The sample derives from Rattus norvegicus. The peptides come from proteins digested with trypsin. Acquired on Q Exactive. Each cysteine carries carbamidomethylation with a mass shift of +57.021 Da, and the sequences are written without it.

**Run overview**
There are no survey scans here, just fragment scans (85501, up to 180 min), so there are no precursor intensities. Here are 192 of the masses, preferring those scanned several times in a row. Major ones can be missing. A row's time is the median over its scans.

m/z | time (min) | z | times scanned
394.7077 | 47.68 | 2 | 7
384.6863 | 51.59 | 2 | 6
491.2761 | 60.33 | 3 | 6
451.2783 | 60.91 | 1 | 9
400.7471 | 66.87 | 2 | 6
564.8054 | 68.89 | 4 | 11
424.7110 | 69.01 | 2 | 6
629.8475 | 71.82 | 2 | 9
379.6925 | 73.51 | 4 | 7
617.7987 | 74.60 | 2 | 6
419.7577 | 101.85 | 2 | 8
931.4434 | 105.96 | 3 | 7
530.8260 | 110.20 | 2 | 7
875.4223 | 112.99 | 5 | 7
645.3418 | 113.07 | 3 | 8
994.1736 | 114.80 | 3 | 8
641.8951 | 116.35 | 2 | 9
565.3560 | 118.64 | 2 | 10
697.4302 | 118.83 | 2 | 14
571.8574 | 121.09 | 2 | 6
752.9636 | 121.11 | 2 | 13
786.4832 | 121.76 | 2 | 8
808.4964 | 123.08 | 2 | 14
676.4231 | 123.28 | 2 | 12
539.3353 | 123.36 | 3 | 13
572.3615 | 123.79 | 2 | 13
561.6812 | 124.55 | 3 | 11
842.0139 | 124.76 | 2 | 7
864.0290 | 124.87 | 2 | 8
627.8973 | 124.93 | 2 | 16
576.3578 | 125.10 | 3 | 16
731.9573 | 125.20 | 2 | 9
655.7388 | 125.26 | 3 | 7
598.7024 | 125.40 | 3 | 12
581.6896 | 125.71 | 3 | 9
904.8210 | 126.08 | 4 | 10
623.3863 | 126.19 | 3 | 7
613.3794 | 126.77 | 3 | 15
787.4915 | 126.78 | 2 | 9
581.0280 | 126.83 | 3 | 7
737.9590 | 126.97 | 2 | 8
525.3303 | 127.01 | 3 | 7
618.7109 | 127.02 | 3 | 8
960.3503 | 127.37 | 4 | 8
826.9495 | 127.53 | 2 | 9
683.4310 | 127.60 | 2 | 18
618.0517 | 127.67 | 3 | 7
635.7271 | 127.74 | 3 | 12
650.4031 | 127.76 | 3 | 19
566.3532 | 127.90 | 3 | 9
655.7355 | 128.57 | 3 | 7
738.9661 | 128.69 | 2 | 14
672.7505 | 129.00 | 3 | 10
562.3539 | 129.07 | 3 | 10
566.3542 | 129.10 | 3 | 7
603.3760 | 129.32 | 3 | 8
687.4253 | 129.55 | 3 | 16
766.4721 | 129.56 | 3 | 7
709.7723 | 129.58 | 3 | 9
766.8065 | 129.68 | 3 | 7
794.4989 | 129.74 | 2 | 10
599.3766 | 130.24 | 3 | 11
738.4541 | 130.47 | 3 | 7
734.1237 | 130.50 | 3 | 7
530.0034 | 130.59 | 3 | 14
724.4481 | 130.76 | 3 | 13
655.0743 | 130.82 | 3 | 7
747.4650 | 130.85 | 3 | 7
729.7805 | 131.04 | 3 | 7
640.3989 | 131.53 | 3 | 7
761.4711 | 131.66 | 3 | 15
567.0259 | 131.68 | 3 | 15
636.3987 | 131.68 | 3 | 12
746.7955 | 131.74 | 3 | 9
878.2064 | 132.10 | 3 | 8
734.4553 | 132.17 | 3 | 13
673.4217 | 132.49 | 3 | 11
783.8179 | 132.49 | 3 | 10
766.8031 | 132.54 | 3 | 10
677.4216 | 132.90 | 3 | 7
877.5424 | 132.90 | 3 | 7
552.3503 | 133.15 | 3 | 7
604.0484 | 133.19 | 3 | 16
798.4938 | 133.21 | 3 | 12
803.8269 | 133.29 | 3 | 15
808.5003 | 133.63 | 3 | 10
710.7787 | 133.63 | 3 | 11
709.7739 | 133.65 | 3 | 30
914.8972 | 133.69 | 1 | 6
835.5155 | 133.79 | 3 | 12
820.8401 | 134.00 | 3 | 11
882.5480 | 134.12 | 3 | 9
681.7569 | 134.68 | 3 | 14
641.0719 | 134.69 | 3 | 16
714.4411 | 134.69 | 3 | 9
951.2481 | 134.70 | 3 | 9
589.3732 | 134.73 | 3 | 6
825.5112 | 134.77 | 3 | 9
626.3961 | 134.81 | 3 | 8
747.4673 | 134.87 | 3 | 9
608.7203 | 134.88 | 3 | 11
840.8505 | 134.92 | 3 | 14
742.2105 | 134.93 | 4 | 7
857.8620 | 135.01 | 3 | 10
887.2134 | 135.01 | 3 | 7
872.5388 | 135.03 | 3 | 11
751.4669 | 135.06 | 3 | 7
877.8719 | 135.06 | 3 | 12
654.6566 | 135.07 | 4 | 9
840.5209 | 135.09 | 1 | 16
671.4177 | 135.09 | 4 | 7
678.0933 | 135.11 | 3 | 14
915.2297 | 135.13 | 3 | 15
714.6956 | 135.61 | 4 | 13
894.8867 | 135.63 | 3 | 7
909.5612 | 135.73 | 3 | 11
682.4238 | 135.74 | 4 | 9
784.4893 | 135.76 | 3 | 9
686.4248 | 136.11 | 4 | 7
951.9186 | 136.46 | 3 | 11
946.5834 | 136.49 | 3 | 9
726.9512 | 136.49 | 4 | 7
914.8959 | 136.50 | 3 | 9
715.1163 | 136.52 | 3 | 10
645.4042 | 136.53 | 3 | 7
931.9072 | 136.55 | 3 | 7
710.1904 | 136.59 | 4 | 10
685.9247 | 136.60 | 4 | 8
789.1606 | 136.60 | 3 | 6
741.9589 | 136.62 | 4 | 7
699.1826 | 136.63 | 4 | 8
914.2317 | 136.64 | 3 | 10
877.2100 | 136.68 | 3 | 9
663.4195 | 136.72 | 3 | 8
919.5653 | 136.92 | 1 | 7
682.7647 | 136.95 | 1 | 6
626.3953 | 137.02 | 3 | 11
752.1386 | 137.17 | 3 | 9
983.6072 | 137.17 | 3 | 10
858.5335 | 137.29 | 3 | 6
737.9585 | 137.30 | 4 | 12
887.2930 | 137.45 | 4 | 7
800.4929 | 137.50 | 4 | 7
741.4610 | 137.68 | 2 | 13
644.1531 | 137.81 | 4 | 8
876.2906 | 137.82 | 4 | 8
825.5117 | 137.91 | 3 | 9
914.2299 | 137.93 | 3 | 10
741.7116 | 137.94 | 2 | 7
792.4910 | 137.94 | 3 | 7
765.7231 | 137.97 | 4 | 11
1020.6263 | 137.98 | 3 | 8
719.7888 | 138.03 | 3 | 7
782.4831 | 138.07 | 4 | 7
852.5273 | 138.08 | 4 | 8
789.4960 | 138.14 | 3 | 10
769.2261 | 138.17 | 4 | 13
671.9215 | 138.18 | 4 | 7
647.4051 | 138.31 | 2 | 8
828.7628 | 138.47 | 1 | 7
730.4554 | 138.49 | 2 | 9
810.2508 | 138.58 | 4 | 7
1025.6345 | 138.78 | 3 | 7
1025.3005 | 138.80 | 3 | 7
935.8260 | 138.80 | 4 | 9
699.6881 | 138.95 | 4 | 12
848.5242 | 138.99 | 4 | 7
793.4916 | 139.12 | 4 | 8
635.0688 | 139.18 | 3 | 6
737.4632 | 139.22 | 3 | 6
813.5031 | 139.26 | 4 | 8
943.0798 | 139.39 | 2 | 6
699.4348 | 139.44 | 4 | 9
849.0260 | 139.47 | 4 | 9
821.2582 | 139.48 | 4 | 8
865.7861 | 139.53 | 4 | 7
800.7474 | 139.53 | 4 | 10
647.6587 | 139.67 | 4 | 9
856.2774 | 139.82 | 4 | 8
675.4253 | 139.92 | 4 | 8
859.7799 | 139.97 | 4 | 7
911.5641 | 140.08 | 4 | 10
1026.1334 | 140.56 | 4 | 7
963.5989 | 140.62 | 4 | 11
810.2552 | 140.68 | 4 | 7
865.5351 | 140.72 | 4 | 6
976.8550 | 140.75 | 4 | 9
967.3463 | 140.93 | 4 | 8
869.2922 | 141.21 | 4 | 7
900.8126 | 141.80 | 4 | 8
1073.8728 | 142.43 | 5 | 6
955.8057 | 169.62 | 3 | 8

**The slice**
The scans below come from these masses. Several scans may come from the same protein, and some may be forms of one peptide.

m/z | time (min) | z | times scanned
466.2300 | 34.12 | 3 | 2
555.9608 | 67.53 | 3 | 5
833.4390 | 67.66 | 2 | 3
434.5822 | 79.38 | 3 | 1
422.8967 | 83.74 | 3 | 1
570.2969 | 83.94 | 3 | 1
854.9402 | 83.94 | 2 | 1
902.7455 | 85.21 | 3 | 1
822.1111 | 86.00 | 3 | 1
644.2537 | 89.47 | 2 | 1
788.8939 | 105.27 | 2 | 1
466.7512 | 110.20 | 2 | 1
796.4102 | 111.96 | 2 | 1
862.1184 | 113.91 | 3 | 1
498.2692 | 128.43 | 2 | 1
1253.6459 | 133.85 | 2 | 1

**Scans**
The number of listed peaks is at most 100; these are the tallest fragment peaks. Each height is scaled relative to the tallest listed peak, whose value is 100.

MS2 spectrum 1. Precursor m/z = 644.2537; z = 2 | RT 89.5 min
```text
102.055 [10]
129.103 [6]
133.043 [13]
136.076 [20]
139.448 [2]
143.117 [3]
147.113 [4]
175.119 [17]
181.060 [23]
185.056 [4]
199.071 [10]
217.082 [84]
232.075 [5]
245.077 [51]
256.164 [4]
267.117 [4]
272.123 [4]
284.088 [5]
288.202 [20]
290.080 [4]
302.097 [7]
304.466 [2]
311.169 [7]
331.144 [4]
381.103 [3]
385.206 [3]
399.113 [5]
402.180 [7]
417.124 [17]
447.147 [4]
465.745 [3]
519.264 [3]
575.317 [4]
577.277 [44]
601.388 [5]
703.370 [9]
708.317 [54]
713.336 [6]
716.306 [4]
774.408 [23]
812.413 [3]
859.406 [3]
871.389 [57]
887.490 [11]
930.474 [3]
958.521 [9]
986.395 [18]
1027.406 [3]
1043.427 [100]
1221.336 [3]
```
Peak annotations: 175.119: y1 | 288.202: y2 | 577.277: y4 | 708.317: y5 | 871.389: y6 | 986.395: y7 | 1043.427: y8 | 245.077: b2 | 302.097: b3 | 417.124: b4 | 284.088: b3-H2O | 399.113: b4-H2O | 217.082: a2 | 290.080: int. CE | 102.055: Imm-E | 133.043: Imm-C(cam) | 136.076: Imm-Y
Proposed peptide: DEGDYMCELR
P(correct): 99%
Apparently also in the isolation window: GLCAIAQAESLR [z=2] - 331.144: b3 | 402.180: b4 | 575.317: y5 | 703.370: y6 | 774.408: y7 | 887.490: y8

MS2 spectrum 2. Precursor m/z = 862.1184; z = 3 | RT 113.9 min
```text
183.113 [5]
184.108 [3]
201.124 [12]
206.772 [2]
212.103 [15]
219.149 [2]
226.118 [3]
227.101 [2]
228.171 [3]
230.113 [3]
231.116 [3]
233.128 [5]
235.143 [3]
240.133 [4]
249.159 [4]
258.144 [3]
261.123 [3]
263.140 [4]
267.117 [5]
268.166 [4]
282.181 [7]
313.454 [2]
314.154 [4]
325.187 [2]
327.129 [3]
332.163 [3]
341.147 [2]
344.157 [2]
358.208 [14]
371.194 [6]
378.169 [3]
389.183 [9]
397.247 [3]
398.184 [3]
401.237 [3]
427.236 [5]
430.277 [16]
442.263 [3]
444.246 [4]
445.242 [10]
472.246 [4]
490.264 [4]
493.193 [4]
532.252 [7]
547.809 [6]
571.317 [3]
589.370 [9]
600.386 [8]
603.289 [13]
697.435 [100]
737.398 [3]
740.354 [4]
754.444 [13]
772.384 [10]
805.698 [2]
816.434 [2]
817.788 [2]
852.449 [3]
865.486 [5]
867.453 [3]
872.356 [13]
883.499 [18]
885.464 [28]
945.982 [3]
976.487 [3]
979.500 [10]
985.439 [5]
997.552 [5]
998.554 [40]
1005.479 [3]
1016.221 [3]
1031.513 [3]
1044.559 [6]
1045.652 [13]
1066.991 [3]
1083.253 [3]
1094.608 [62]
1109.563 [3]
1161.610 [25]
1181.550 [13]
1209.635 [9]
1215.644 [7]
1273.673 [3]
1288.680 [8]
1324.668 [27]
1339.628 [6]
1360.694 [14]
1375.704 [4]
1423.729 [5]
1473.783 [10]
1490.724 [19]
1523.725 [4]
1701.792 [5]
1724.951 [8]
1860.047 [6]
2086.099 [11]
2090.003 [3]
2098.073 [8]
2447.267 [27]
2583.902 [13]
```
Peak annotations: 430.277: y4 | 600.386: y6 | 697.435: y7 | 883.499: y8 | 442.263: y8(2+) | 997.552: y9 | 1094.608: y10 | 547.809: y10(2+) | 1209.635: y11 | 1324.668: y12 | 1423.729: y13 | 258.144: b2 | 772.384: b8 | 885.464: b9 | 998.554: b10 | 1161.610: b11 | 1375.704: b13 | 1490.724: b14 | 240.133: b2-H2O | 263.140: b5-H2O(2+) | 314.154: b6-NH3(2+) | 867.453: b9-H2O | 184.108: int. PN-CO | 212.103: int. PN | 230.113: int. GTA | 268.166: int. PGI | 325.187: int. PGIG | 327.129: int. DPN | 398.184: int. PNW | 493.193: int. YVDD
Proposed peptide: KEVEGTAGLLYVDDPNWPGIGVVR
P(correct): 99%
Apparently also in the isolation window: LSVTGAEIVKPYTPVSESLLSDFKEPVLSPNK [z=4] - 201.124: b2 | 358.208: y3 | 401.237: b4 | 445.242: y4 | 754.444: y7 | 1273.673: y11 | 1473.783: y13 | 2086.099: y19 | 2447.267: y22

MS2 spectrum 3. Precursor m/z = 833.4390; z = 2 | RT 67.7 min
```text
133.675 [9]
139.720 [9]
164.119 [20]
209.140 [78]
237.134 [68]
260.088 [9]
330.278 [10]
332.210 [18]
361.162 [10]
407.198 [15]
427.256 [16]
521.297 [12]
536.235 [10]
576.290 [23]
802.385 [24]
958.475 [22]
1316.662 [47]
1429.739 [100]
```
Peak annotations: 576.290: y4 | 802.385: y6 | 958.475: y8 | 1316.662: y12 | 1429.739: y13 | 237.134: b2 | 332.210: b3-H2O | 209.140: a2
Proposed peptide: HVLSGTLGVPEHTYR
P(correct): 90%

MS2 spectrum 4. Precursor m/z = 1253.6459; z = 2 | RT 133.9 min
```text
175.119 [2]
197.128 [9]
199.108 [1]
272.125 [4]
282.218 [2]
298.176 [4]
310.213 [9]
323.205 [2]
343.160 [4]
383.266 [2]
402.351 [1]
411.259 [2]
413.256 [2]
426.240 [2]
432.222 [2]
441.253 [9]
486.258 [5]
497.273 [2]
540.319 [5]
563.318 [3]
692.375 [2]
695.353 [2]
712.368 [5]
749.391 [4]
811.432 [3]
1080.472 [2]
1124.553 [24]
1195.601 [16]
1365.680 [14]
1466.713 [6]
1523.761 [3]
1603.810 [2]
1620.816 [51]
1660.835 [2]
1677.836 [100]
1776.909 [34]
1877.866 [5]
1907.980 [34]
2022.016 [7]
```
Peak annotations: 175.119: y1 | 432.222: y3 | 692.375: y5 | 749.391: y6 | 1124.553: y9 | 1195.601: y10 | 1365.680: y12 | 1523.761: y14 | 1620.816: y15 | 1677.836: y16 | 1776.909: y17 | 1907.980: y18 | 486.258: b5 | 1603.810: y15-NH3 | 1660.835: y16-NH3 | 272.125: b3-H2O | 712.368: b7-H2O | 811.432: b8-H2O | 197.128: int. PV | 199.108: int. TP | 298.176: int. TPV | 310.213: int. PVI | 411.259: int. TPVI | 441.253: int. PVIM | 497.273: int. PGTGIA | 540.319: int. PVIMV
Proposed peptide: STTPVIMVGPGTGIAPFMGFIQER
P(correct): 99%

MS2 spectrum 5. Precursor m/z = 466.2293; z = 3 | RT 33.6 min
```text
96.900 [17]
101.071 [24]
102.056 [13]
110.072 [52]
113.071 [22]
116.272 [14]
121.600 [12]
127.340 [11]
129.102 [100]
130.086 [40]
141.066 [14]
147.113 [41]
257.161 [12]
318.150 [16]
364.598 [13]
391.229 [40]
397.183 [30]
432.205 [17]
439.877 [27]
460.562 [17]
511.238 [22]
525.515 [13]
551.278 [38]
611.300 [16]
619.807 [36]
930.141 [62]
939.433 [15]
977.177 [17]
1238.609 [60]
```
Peak annotations: 147.113: y1 | 551.278: y9(2+) | 1238.609: y10 | 619.807: y10(2+) | 397.183: b7(2+) | 511.238: b9(2+) | 129.102: y1-H2O | 130.086: y1-NH3 | 257.161: y2-H2O | 611.300: y10-NH3(2+) | 141.066: b2-H2O | 460.562: parent-NH3(3+) | 101.071: Imm-Q | 102.056: Imm-E | 110.072: Imm-H
Proposed peptide: GTHERPDVETQK
P(correct): 90%

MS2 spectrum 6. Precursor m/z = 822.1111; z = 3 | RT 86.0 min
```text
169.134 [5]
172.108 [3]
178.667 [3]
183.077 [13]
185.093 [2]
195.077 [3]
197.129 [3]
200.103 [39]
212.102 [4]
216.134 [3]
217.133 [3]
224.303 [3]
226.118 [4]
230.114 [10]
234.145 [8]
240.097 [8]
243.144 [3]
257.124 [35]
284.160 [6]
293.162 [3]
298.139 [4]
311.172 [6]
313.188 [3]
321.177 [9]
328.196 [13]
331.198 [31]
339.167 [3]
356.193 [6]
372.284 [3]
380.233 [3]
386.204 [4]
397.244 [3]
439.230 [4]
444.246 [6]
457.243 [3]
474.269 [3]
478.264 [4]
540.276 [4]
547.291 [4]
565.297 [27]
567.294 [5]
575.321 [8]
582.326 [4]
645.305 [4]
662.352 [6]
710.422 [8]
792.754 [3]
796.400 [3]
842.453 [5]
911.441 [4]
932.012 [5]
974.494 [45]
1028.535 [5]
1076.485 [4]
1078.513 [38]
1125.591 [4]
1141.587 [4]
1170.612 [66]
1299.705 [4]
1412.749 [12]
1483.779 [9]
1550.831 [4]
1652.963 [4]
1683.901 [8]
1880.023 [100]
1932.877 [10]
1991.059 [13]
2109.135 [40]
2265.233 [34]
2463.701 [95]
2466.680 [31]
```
Peak annotations: 234.145: y2 | 331.198: y3 | 478.264: y4 | 575.321: y5 | 662.352: y6 | 439.230: y8(2+) | 974.494: y9 | 1170.612: y11 | 1412.749: y13 | 1483.779: y14 | 1683.901: y16 | 842.453: y16(2+) | 1880.023: y18 | 2109.135: y20 | 2265.233: y22 | 200.103: b2 | 257.124: b3 | 356.193: b4 | 457.243: b5 | 216.134: y2-H2O | 313.188: y3-H2O | 932.012: y18-NH3(2+) | 1991.059: y19-NH3 | 183.077: b2-NH3 | 240.097: b3-NH3 | 339.167: b4-NH3 | 567.294: b6-H2O | 172.108: a2 | 328.196: a4 | 169.134: int. PV-CO | 185.093: int. PS | 197.129: int. PV | 212.102: int. TQ-H2O | 226.118: int. QP | 230.114: int. TQ | 243.144: int. NK | 284.160: int. PVS | 386.204: int. QGVT | 397.244: int. PVSL | 582.326: int. PVSLAN
Proposed peptide: AQGVTQPVSLANKPVPSQSPFPSK
P(correct): 99%

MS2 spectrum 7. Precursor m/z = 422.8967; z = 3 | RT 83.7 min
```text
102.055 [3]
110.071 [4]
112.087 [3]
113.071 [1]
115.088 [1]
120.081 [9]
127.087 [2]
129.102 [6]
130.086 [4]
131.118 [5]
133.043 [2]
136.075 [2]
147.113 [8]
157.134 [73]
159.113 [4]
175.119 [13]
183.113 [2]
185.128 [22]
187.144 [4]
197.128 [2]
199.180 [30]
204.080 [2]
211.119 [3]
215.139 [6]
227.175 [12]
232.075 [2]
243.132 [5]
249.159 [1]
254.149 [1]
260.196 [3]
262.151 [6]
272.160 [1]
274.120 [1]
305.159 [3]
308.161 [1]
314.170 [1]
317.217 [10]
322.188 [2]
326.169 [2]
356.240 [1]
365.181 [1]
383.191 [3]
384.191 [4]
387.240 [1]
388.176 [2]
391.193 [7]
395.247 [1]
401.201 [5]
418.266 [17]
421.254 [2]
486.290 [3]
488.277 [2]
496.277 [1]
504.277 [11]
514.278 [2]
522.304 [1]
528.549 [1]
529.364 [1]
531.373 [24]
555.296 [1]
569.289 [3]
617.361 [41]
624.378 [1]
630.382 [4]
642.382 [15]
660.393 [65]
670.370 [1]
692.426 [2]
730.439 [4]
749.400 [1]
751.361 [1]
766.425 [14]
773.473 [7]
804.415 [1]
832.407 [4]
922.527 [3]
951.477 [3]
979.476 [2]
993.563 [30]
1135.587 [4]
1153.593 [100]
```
Peak annotations: 175.119: y1 | 322.188: y2 | 421.254: y3 | 522.304: y4 | 766.425: y6 | 922.527: y7 | 993.563: y8 | 1153.593: y9 | 274.120: b2 | 305.159: y2-NH3 | 749.400: y6-NH3 | 488.277: y8-H2O(2+) | 1135.587: y9-H2O | 388.176: int. CAR | 112.087: Imm-R-NH3 | 120.081: Imm-F | 133.043: Imm-C(cam)
Proposed peptide: ICARPFTVFR
P(correct): 99%
Apparently also in the isolation window: ALELTGLK [z=2] - 147.113: y1 | 185.128: b2 | 260.196: y2 | 314.170: b3 | 317.217: y3 | 418.266: y4 | 660.393: y6 | 773.473: y7

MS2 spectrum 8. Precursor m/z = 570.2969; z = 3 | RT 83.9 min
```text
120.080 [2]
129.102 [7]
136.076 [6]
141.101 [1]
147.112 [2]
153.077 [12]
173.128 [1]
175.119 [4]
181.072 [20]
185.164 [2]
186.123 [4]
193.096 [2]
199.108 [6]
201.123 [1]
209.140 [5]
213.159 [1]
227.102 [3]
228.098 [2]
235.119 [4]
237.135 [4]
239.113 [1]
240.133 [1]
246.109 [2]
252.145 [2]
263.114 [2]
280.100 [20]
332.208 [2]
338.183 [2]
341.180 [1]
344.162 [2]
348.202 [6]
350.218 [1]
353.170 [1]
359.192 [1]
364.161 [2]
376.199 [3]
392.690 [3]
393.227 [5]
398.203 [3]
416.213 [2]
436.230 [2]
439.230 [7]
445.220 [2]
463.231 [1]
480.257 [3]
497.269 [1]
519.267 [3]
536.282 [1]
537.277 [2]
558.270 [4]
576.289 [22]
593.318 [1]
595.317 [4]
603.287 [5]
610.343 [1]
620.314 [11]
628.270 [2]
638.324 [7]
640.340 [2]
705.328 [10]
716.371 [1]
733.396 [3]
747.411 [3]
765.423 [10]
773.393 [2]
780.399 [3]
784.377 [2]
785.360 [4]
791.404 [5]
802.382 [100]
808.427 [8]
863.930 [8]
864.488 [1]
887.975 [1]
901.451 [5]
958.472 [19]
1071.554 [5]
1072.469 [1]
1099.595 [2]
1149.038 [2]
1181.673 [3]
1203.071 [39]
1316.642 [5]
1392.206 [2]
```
Compared with scan 3, the neutral mass is about 43.01 Da heavier. Shared peaks include that scan's y4, y6, y8 and y12.
Peak annotations: 175.119: y1 | 338.183: y2 | 439.230: y3 | 576.289: y4 | 705.328: y5 | 353.170: y5(2+) | 802.382: y6 | 901.451: y7 | 958.472: y8 | 1071.554: y9 | 536.282: y9(2+) | 1316.642: y12 | 181.072: b1 | 393.227: b3 | 480.257: b4 | 537.277: b5 | 638.324: b6 | 808.427: b8 | 558.270: y4-H2O | 344.162: y5-H2O(2+) | 784.377: y6-H2O | 785.360: y6-NH3 | 392.690: y6-H2O(2+) | 519.267: b5-H2O | 620.314: b6-H2O | 733.396: b7-H2O | 153.077: a1 | 252.145: a2 | 173.128: int. LS-CO | 185.164: int. VL-CO | 199.108: int. PE-CO | 201.123: int. LS | 213.159: int. VL | 227.102: int. PE | 228.098: int. SGT-H2O | 239.113: int. HT | 246.109: int. SGT | 359.192: int. LSGT | 364.161: int. PEH | 463.231: int. VPEH | 628.270: int. PEHTY | 136.076: Imm-Y
Proposed peptide: (+43.01)-HVLSGTLGVPEHTYR
P(correct): 90%

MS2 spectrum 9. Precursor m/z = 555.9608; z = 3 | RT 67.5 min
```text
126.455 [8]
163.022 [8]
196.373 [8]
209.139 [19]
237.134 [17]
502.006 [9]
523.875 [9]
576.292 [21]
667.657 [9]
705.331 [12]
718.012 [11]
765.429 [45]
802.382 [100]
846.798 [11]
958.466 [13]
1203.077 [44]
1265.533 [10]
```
Same neutral mass as scan 3, at another charge and at about the same time. Recurring here: that scan's b2, y4, y6 and y8.
Peak annotations: 576.292: y4 | 705.331: y5 | 802.382: y6 | 958.466: y8 | 237.134: b2 | 765.429: b8 | 209.139: a2
Proposed peptide: HVLSGTLGVPEHTYR
P(correct): 90%

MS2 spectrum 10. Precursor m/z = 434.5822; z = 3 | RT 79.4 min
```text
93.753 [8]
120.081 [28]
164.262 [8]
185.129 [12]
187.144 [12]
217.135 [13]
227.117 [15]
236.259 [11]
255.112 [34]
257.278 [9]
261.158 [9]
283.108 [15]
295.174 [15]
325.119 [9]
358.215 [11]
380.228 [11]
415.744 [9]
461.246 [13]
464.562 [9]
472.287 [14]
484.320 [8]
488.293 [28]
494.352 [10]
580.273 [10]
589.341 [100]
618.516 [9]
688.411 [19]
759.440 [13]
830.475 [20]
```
Peak annotations: 488.293: y4 | 589.341: y5 | 295.174: y5(2+) | 688.411: y6 | 759.440: y7 | 380.228: y7(2+) | 830.475: y8 | 415.744: y8(2+) | 472.287: y9(2+) | 185.129: int. LA | 261.158: int. FL | 358.215: int. PFL | 120.081: Imm-F
Proposed peptide: NPFLAAVTANRK
P(correct): 99%

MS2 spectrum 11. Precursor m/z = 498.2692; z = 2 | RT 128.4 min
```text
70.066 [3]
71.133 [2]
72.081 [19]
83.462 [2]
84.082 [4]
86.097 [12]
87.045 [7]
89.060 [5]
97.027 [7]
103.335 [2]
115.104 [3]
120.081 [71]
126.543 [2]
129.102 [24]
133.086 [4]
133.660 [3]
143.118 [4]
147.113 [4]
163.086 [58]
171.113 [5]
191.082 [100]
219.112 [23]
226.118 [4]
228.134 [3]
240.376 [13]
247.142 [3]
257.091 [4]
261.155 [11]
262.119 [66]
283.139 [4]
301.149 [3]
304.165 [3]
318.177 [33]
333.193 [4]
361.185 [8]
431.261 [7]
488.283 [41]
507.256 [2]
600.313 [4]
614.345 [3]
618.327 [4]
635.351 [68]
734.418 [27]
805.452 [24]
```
Peak annotations: 147.113: y1 | 261.155: y2 | 318.177: y3 | 431.261: y4 | 488.283: y5 | 635.351: y6 | 734.418: y7 | 805.452: y8 | 191.082: b1 | 262.119: b2 | 361.185: b3 | 129.102: y1-H2O | 301.149: y3-NH3 | 618.327: y6-NH3 | 163.086: a1 | 333.193: a3 | 143.118: int. AV-CO | 171.113: int. AV | 228.134: int. GLG | 247.142: int. VF | 304.165: int. VFG | 72.081: Imm-V | 84.082: Imm-K-NH3 | 86.097: Imm-L/I | 120.081: Imm-F
Proposed peptide: (+43.01)-FAVFGLGNK
P(correct): 90%

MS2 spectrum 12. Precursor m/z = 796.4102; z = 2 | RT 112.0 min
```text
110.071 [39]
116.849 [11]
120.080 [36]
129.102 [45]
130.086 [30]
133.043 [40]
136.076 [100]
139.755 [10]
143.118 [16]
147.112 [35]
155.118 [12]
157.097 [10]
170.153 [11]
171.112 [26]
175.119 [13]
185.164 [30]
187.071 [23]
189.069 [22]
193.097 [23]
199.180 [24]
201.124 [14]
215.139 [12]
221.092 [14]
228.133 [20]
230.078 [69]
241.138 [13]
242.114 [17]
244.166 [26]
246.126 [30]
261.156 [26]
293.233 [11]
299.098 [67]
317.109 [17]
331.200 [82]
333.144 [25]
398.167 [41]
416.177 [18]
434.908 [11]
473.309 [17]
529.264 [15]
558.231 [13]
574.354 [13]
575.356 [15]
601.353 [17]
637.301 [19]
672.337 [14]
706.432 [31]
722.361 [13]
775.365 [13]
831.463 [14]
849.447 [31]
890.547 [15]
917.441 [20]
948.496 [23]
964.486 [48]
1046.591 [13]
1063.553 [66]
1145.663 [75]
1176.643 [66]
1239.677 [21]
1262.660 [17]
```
Peak annotations: 147.112: y1 | 601.353: y5 | 849.447: y7 | 964.486: y8 | 1063.553: y9 | 1176.643: y10 | 230.078: b2 | 317.109: b3 | 416.177: b4 | 529.264: b5 | 129.102: y1-H2O | 130.086: y1-NH3 | 831.463: y7-H2O | 299.098: b3-H2O | 398.167: b4-H2O | 110.071: Imm-H | 120.080: Imm-F
Proposed peptide: NDSVIVDTFHGLFK
P(correct): 99%

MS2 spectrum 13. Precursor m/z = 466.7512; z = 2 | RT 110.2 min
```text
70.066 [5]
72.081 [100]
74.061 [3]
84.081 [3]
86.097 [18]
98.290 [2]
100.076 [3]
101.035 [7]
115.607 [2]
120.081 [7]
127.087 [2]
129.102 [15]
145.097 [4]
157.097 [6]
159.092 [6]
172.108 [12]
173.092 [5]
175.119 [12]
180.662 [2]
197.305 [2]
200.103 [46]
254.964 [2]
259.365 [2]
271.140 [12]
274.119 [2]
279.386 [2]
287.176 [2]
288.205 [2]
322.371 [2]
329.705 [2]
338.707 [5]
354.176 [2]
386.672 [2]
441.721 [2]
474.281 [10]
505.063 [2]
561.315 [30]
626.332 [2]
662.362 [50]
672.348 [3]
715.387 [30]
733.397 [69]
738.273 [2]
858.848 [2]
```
Peak annotations: 175.119: y1 | 288.205: y2 | 474.281: y3 | 561.315: y4 | 662.362: y5 | 733.397: y6 | 101.035: b1 | 200.103: b2 | 271.140: b3 | 715.387: y6-H2O | 354.176: b4-H2O | 172.108: a2 | 145.097: int. AT-CO | 173.092: int. AT | 274.119: int. SW | 72.081: Imm-V | 74.061: Imm-T | 86.097: Imm-L/I | 159.092: Imm-W
Proposed peptide: (+43.01)-GVATSWLR
P(correct): 85%

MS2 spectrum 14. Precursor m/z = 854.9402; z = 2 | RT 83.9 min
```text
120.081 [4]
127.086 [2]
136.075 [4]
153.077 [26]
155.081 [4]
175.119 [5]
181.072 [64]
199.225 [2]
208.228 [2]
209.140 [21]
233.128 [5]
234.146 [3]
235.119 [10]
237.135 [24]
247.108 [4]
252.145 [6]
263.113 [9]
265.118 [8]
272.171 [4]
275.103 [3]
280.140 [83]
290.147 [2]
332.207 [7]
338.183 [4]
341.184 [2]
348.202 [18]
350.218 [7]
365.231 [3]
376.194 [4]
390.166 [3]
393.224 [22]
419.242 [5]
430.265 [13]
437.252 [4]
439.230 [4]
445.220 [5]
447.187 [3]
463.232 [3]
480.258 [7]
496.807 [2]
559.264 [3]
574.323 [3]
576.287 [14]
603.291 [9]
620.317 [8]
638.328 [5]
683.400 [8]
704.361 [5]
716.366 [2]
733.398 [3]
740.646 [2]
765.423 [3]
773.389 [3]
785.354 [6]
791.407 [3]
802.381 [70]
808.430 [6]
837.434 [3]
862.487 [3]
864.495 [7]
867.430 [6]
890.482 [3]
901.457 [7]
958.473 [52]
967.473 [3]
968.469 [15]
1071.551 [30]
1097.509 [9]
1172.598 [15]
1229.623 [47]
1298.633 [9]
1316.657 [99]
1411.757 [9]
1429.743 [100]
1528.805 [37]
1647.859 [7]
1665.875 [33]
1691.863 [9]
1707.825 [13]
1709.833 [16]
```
The same neutral mass as scan 8, at another charge and at about the same time. The peaks in common include that scan's y2, y3, y4, y6, y7, y8, y9 and y12.
Peak annotations: 175.119: y1 | 338.183: y2 | 439.230: y3 | 576.287: y4 | 802.381: y6 | 901.457: y7 | 958.473: y8 | 1071.551: y9 | 1172.598: y10 | 1229.623: y11 | 1316.657: y12 | 1429.743: y13 | 1528.805: y14 | 181.072: b1 | 280.140: b2 | 393.224: b3 | 480.258: b4 | 638.328: b6 | 808.430: b8 | 559.264: y4-NH3 | 785.354: y6-NH3 | 1298.633: y12-H2O | 620.317: b6-H2O | 733.398: b7-H2O | 153.077: a1 | 252.145: a2 | 365.231: a3 | 247.108: int. TY-H2O | 265.118: int. TY | 463.232: int. VPEH | 136.075: Imm-Y
Proposed peptide: (+43.01)-HVLSGTLGVPEHTYR
P(correct): 90%

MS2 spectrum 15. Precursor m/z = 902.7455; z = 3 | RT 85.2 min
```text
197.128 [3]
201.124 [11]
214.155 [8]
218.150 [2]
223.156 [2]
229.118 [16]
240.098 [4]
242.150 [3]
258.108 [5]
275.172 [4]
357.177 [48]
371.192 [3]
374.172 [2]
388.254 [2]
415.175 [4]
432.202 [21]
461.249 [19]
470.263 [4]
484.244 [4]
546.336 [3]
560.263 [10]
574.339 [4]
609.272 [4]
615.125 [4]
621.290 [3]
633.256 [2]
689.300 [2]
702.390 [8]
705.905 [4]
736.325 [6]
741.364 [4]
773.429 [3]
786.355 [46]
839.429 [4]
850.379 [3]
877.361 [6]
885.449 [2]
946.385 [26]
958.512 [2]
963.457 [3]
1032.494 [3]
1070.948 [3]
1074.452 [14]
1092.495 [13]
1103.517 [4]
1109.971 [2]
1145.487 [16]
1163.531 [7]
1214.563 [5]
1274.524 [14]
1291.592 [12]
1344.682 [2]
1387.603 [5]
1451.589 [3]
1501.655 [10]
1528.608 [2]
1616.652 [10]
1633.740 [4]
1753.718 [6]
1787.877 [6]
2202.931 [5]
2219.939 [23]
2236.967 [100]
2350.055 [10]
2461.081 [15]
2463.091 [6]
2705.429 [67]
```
Peak annotations: 432.202: y3 | 560.263: y4 | 689.300: y5 | 786.355: y6 | 946.385: y7 | 1074.452: y8 | 1145.487: y9 | 1274.524: y10 | 1387.603: y11 | 1501.655: y12 | 1616.652: y13 | 1753.718: y14 | 877.361: y14(2+) | 2236.967: y19 | 2350.055: y20 | 229.118: b2 | 357.177: b3 | 470.263: b4 | 415.175: y3-NH3 | 2219.939: y19-NH3 | 1109.971: y19-H2O(2+) | 2461.081: y21-NH3 | 201.124: a2 | 214.155: int. QL-CO | 240.098: int. EQ-H2O | 242.150: int. QL | 258.108: int. EQ | 371.192: int. EQL
Proposed peptide: VEQLPSGLEHDNLEAQCPEQPCR
P(correct): 99%

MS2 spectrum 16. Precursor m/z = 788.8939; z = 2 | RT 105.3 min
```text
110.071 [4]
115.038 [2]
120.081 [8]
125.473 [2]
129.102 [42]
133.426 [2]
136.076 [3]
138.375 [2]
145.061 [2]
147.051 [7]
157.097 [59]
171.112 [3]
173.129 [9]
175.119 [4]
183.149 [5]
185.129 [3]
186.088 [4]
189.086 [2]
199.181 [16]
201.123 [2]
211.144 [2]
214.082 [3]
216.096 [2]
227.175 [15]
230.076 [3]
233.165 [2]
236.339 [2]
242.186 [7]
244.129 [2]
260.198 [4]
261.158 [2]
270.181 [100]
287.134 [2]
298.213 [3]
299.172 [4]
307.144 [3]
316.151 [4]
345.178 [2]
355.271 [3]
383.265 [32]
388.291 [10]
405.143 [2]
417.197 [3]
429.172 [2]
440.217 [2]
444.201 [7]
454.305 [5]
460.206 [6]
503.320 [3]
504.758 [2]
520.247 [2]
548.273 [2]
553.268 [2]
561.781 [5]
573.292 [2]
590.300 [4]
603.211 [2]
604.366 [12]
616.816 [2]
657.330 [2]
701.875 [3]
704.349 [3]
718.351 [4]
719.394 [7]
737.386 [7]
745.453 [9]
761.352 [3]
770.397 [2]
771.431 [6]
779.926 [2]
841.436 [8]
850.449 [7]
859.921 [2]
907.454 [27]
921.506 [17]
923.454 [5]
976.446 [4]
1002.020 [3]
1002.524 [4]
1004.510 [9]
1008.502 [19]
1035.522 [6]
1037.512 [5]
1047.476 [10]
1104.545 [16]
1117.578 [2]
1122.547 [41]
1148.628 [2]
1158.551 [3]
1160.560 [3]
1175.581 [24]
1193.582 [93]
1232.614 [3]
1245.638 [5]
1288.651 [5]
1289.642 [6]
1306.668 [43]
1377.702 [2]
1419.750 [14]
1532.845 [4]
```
Peak annotations: 307.144: y2 | 444.201: y3 | 770.397: y6 | 841.436: y7 | 1004.510: y8 | 1117.578: y9 | 1232.614: y10 | 616.816: y10(2+) | 145.061: b1 | 345.178: b3 | 460.206: b4 | 573.292: b5 | 129.102: y1-H2O | 214.082: b2-H2O | 718.351: b6-H2O | 110.071: Imm-H | 136.076: Imm-Y
Proposed peptide: (+43.01)-TSLDLYANVIHCK
P(correct): 40%

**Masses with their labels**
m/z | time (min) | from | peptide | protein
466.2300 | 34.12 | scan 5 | GTHERPDVETQK | Usp4
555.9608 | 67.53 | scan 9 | HVLSGTLGVPEHTYR | Thy1
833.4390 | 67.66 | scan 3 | HVLSGTLGVPEHTYR | Thy1
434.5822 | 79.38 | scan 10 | NPFLAAVTANRK | Por
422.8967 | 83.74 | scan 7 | ICARPFTVFR | Rbm22
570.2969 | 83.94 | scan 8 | (+43.01)-HVLSGTLGVPEHTYR | Thy1
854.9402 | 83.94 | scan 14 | (+43.01)-HVLSGTLGVPEHTYR | Thy1
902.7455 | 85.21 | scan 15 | VEQLPSGLEHDNLEAQCPEQPCR | Pdxdc1
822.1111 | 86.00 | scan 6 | AQGVTQPVSLANKPVPSQSPFPSK | Ylpm1
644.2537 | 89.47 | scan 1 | DEGDYMCELR | Thy1
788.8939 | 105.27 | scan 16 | (+43.01)-TSLDLYANVIHCK (only a guess) | Idh3g, if the peptide is right
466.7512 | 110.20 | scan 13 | (+43.01)-GVATSWLR | Por
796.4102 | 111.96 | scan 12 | NDSVIVDTFHGLFK | Usp4 (or a close relative)
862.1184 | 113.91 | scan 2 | KEVEGTAGLLYVDDPNWPGIGVVR | Pdxdc1
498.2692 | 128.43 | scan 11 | (+43.01)-FAVFGLGNK | Por
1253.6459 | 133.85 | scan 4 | STTPVIMVGPGTGIAPFMGFIQER | Por

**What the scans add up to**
- Scans 1, 3, 8, 9 and 14: 2 peptides of Thy-1 membrane glycoprotein (Thy1, P01830). These scans cover residues 61-75 and 98-107 of its 161 residues.
- Scans 2 and 15: 2 peptides of Pyridoxal-dependent decarboxylase domain-containing protein 1 (Pdxdc1, A0A1W2Q6L1). These scans cover residues 538-561 and 769-791 of its 820 residues.
- Scans 4, 10, 11 and 13: 4 peptides of NADPH--cytochrome P450 reductase (Por, P00388). These scans cover residues 168-176, 280-291, 488-495 and 524-547 of its 678 residues.
- Scans 5 and 12: 2 peptides of Ubiquitin carboxyl-terminal hydrolase 4 (Usp4, B2GUZ1). These scans cover residues 6-17 and 443-456 of its 961 residues. 1 of the peptides could also come from a close relative.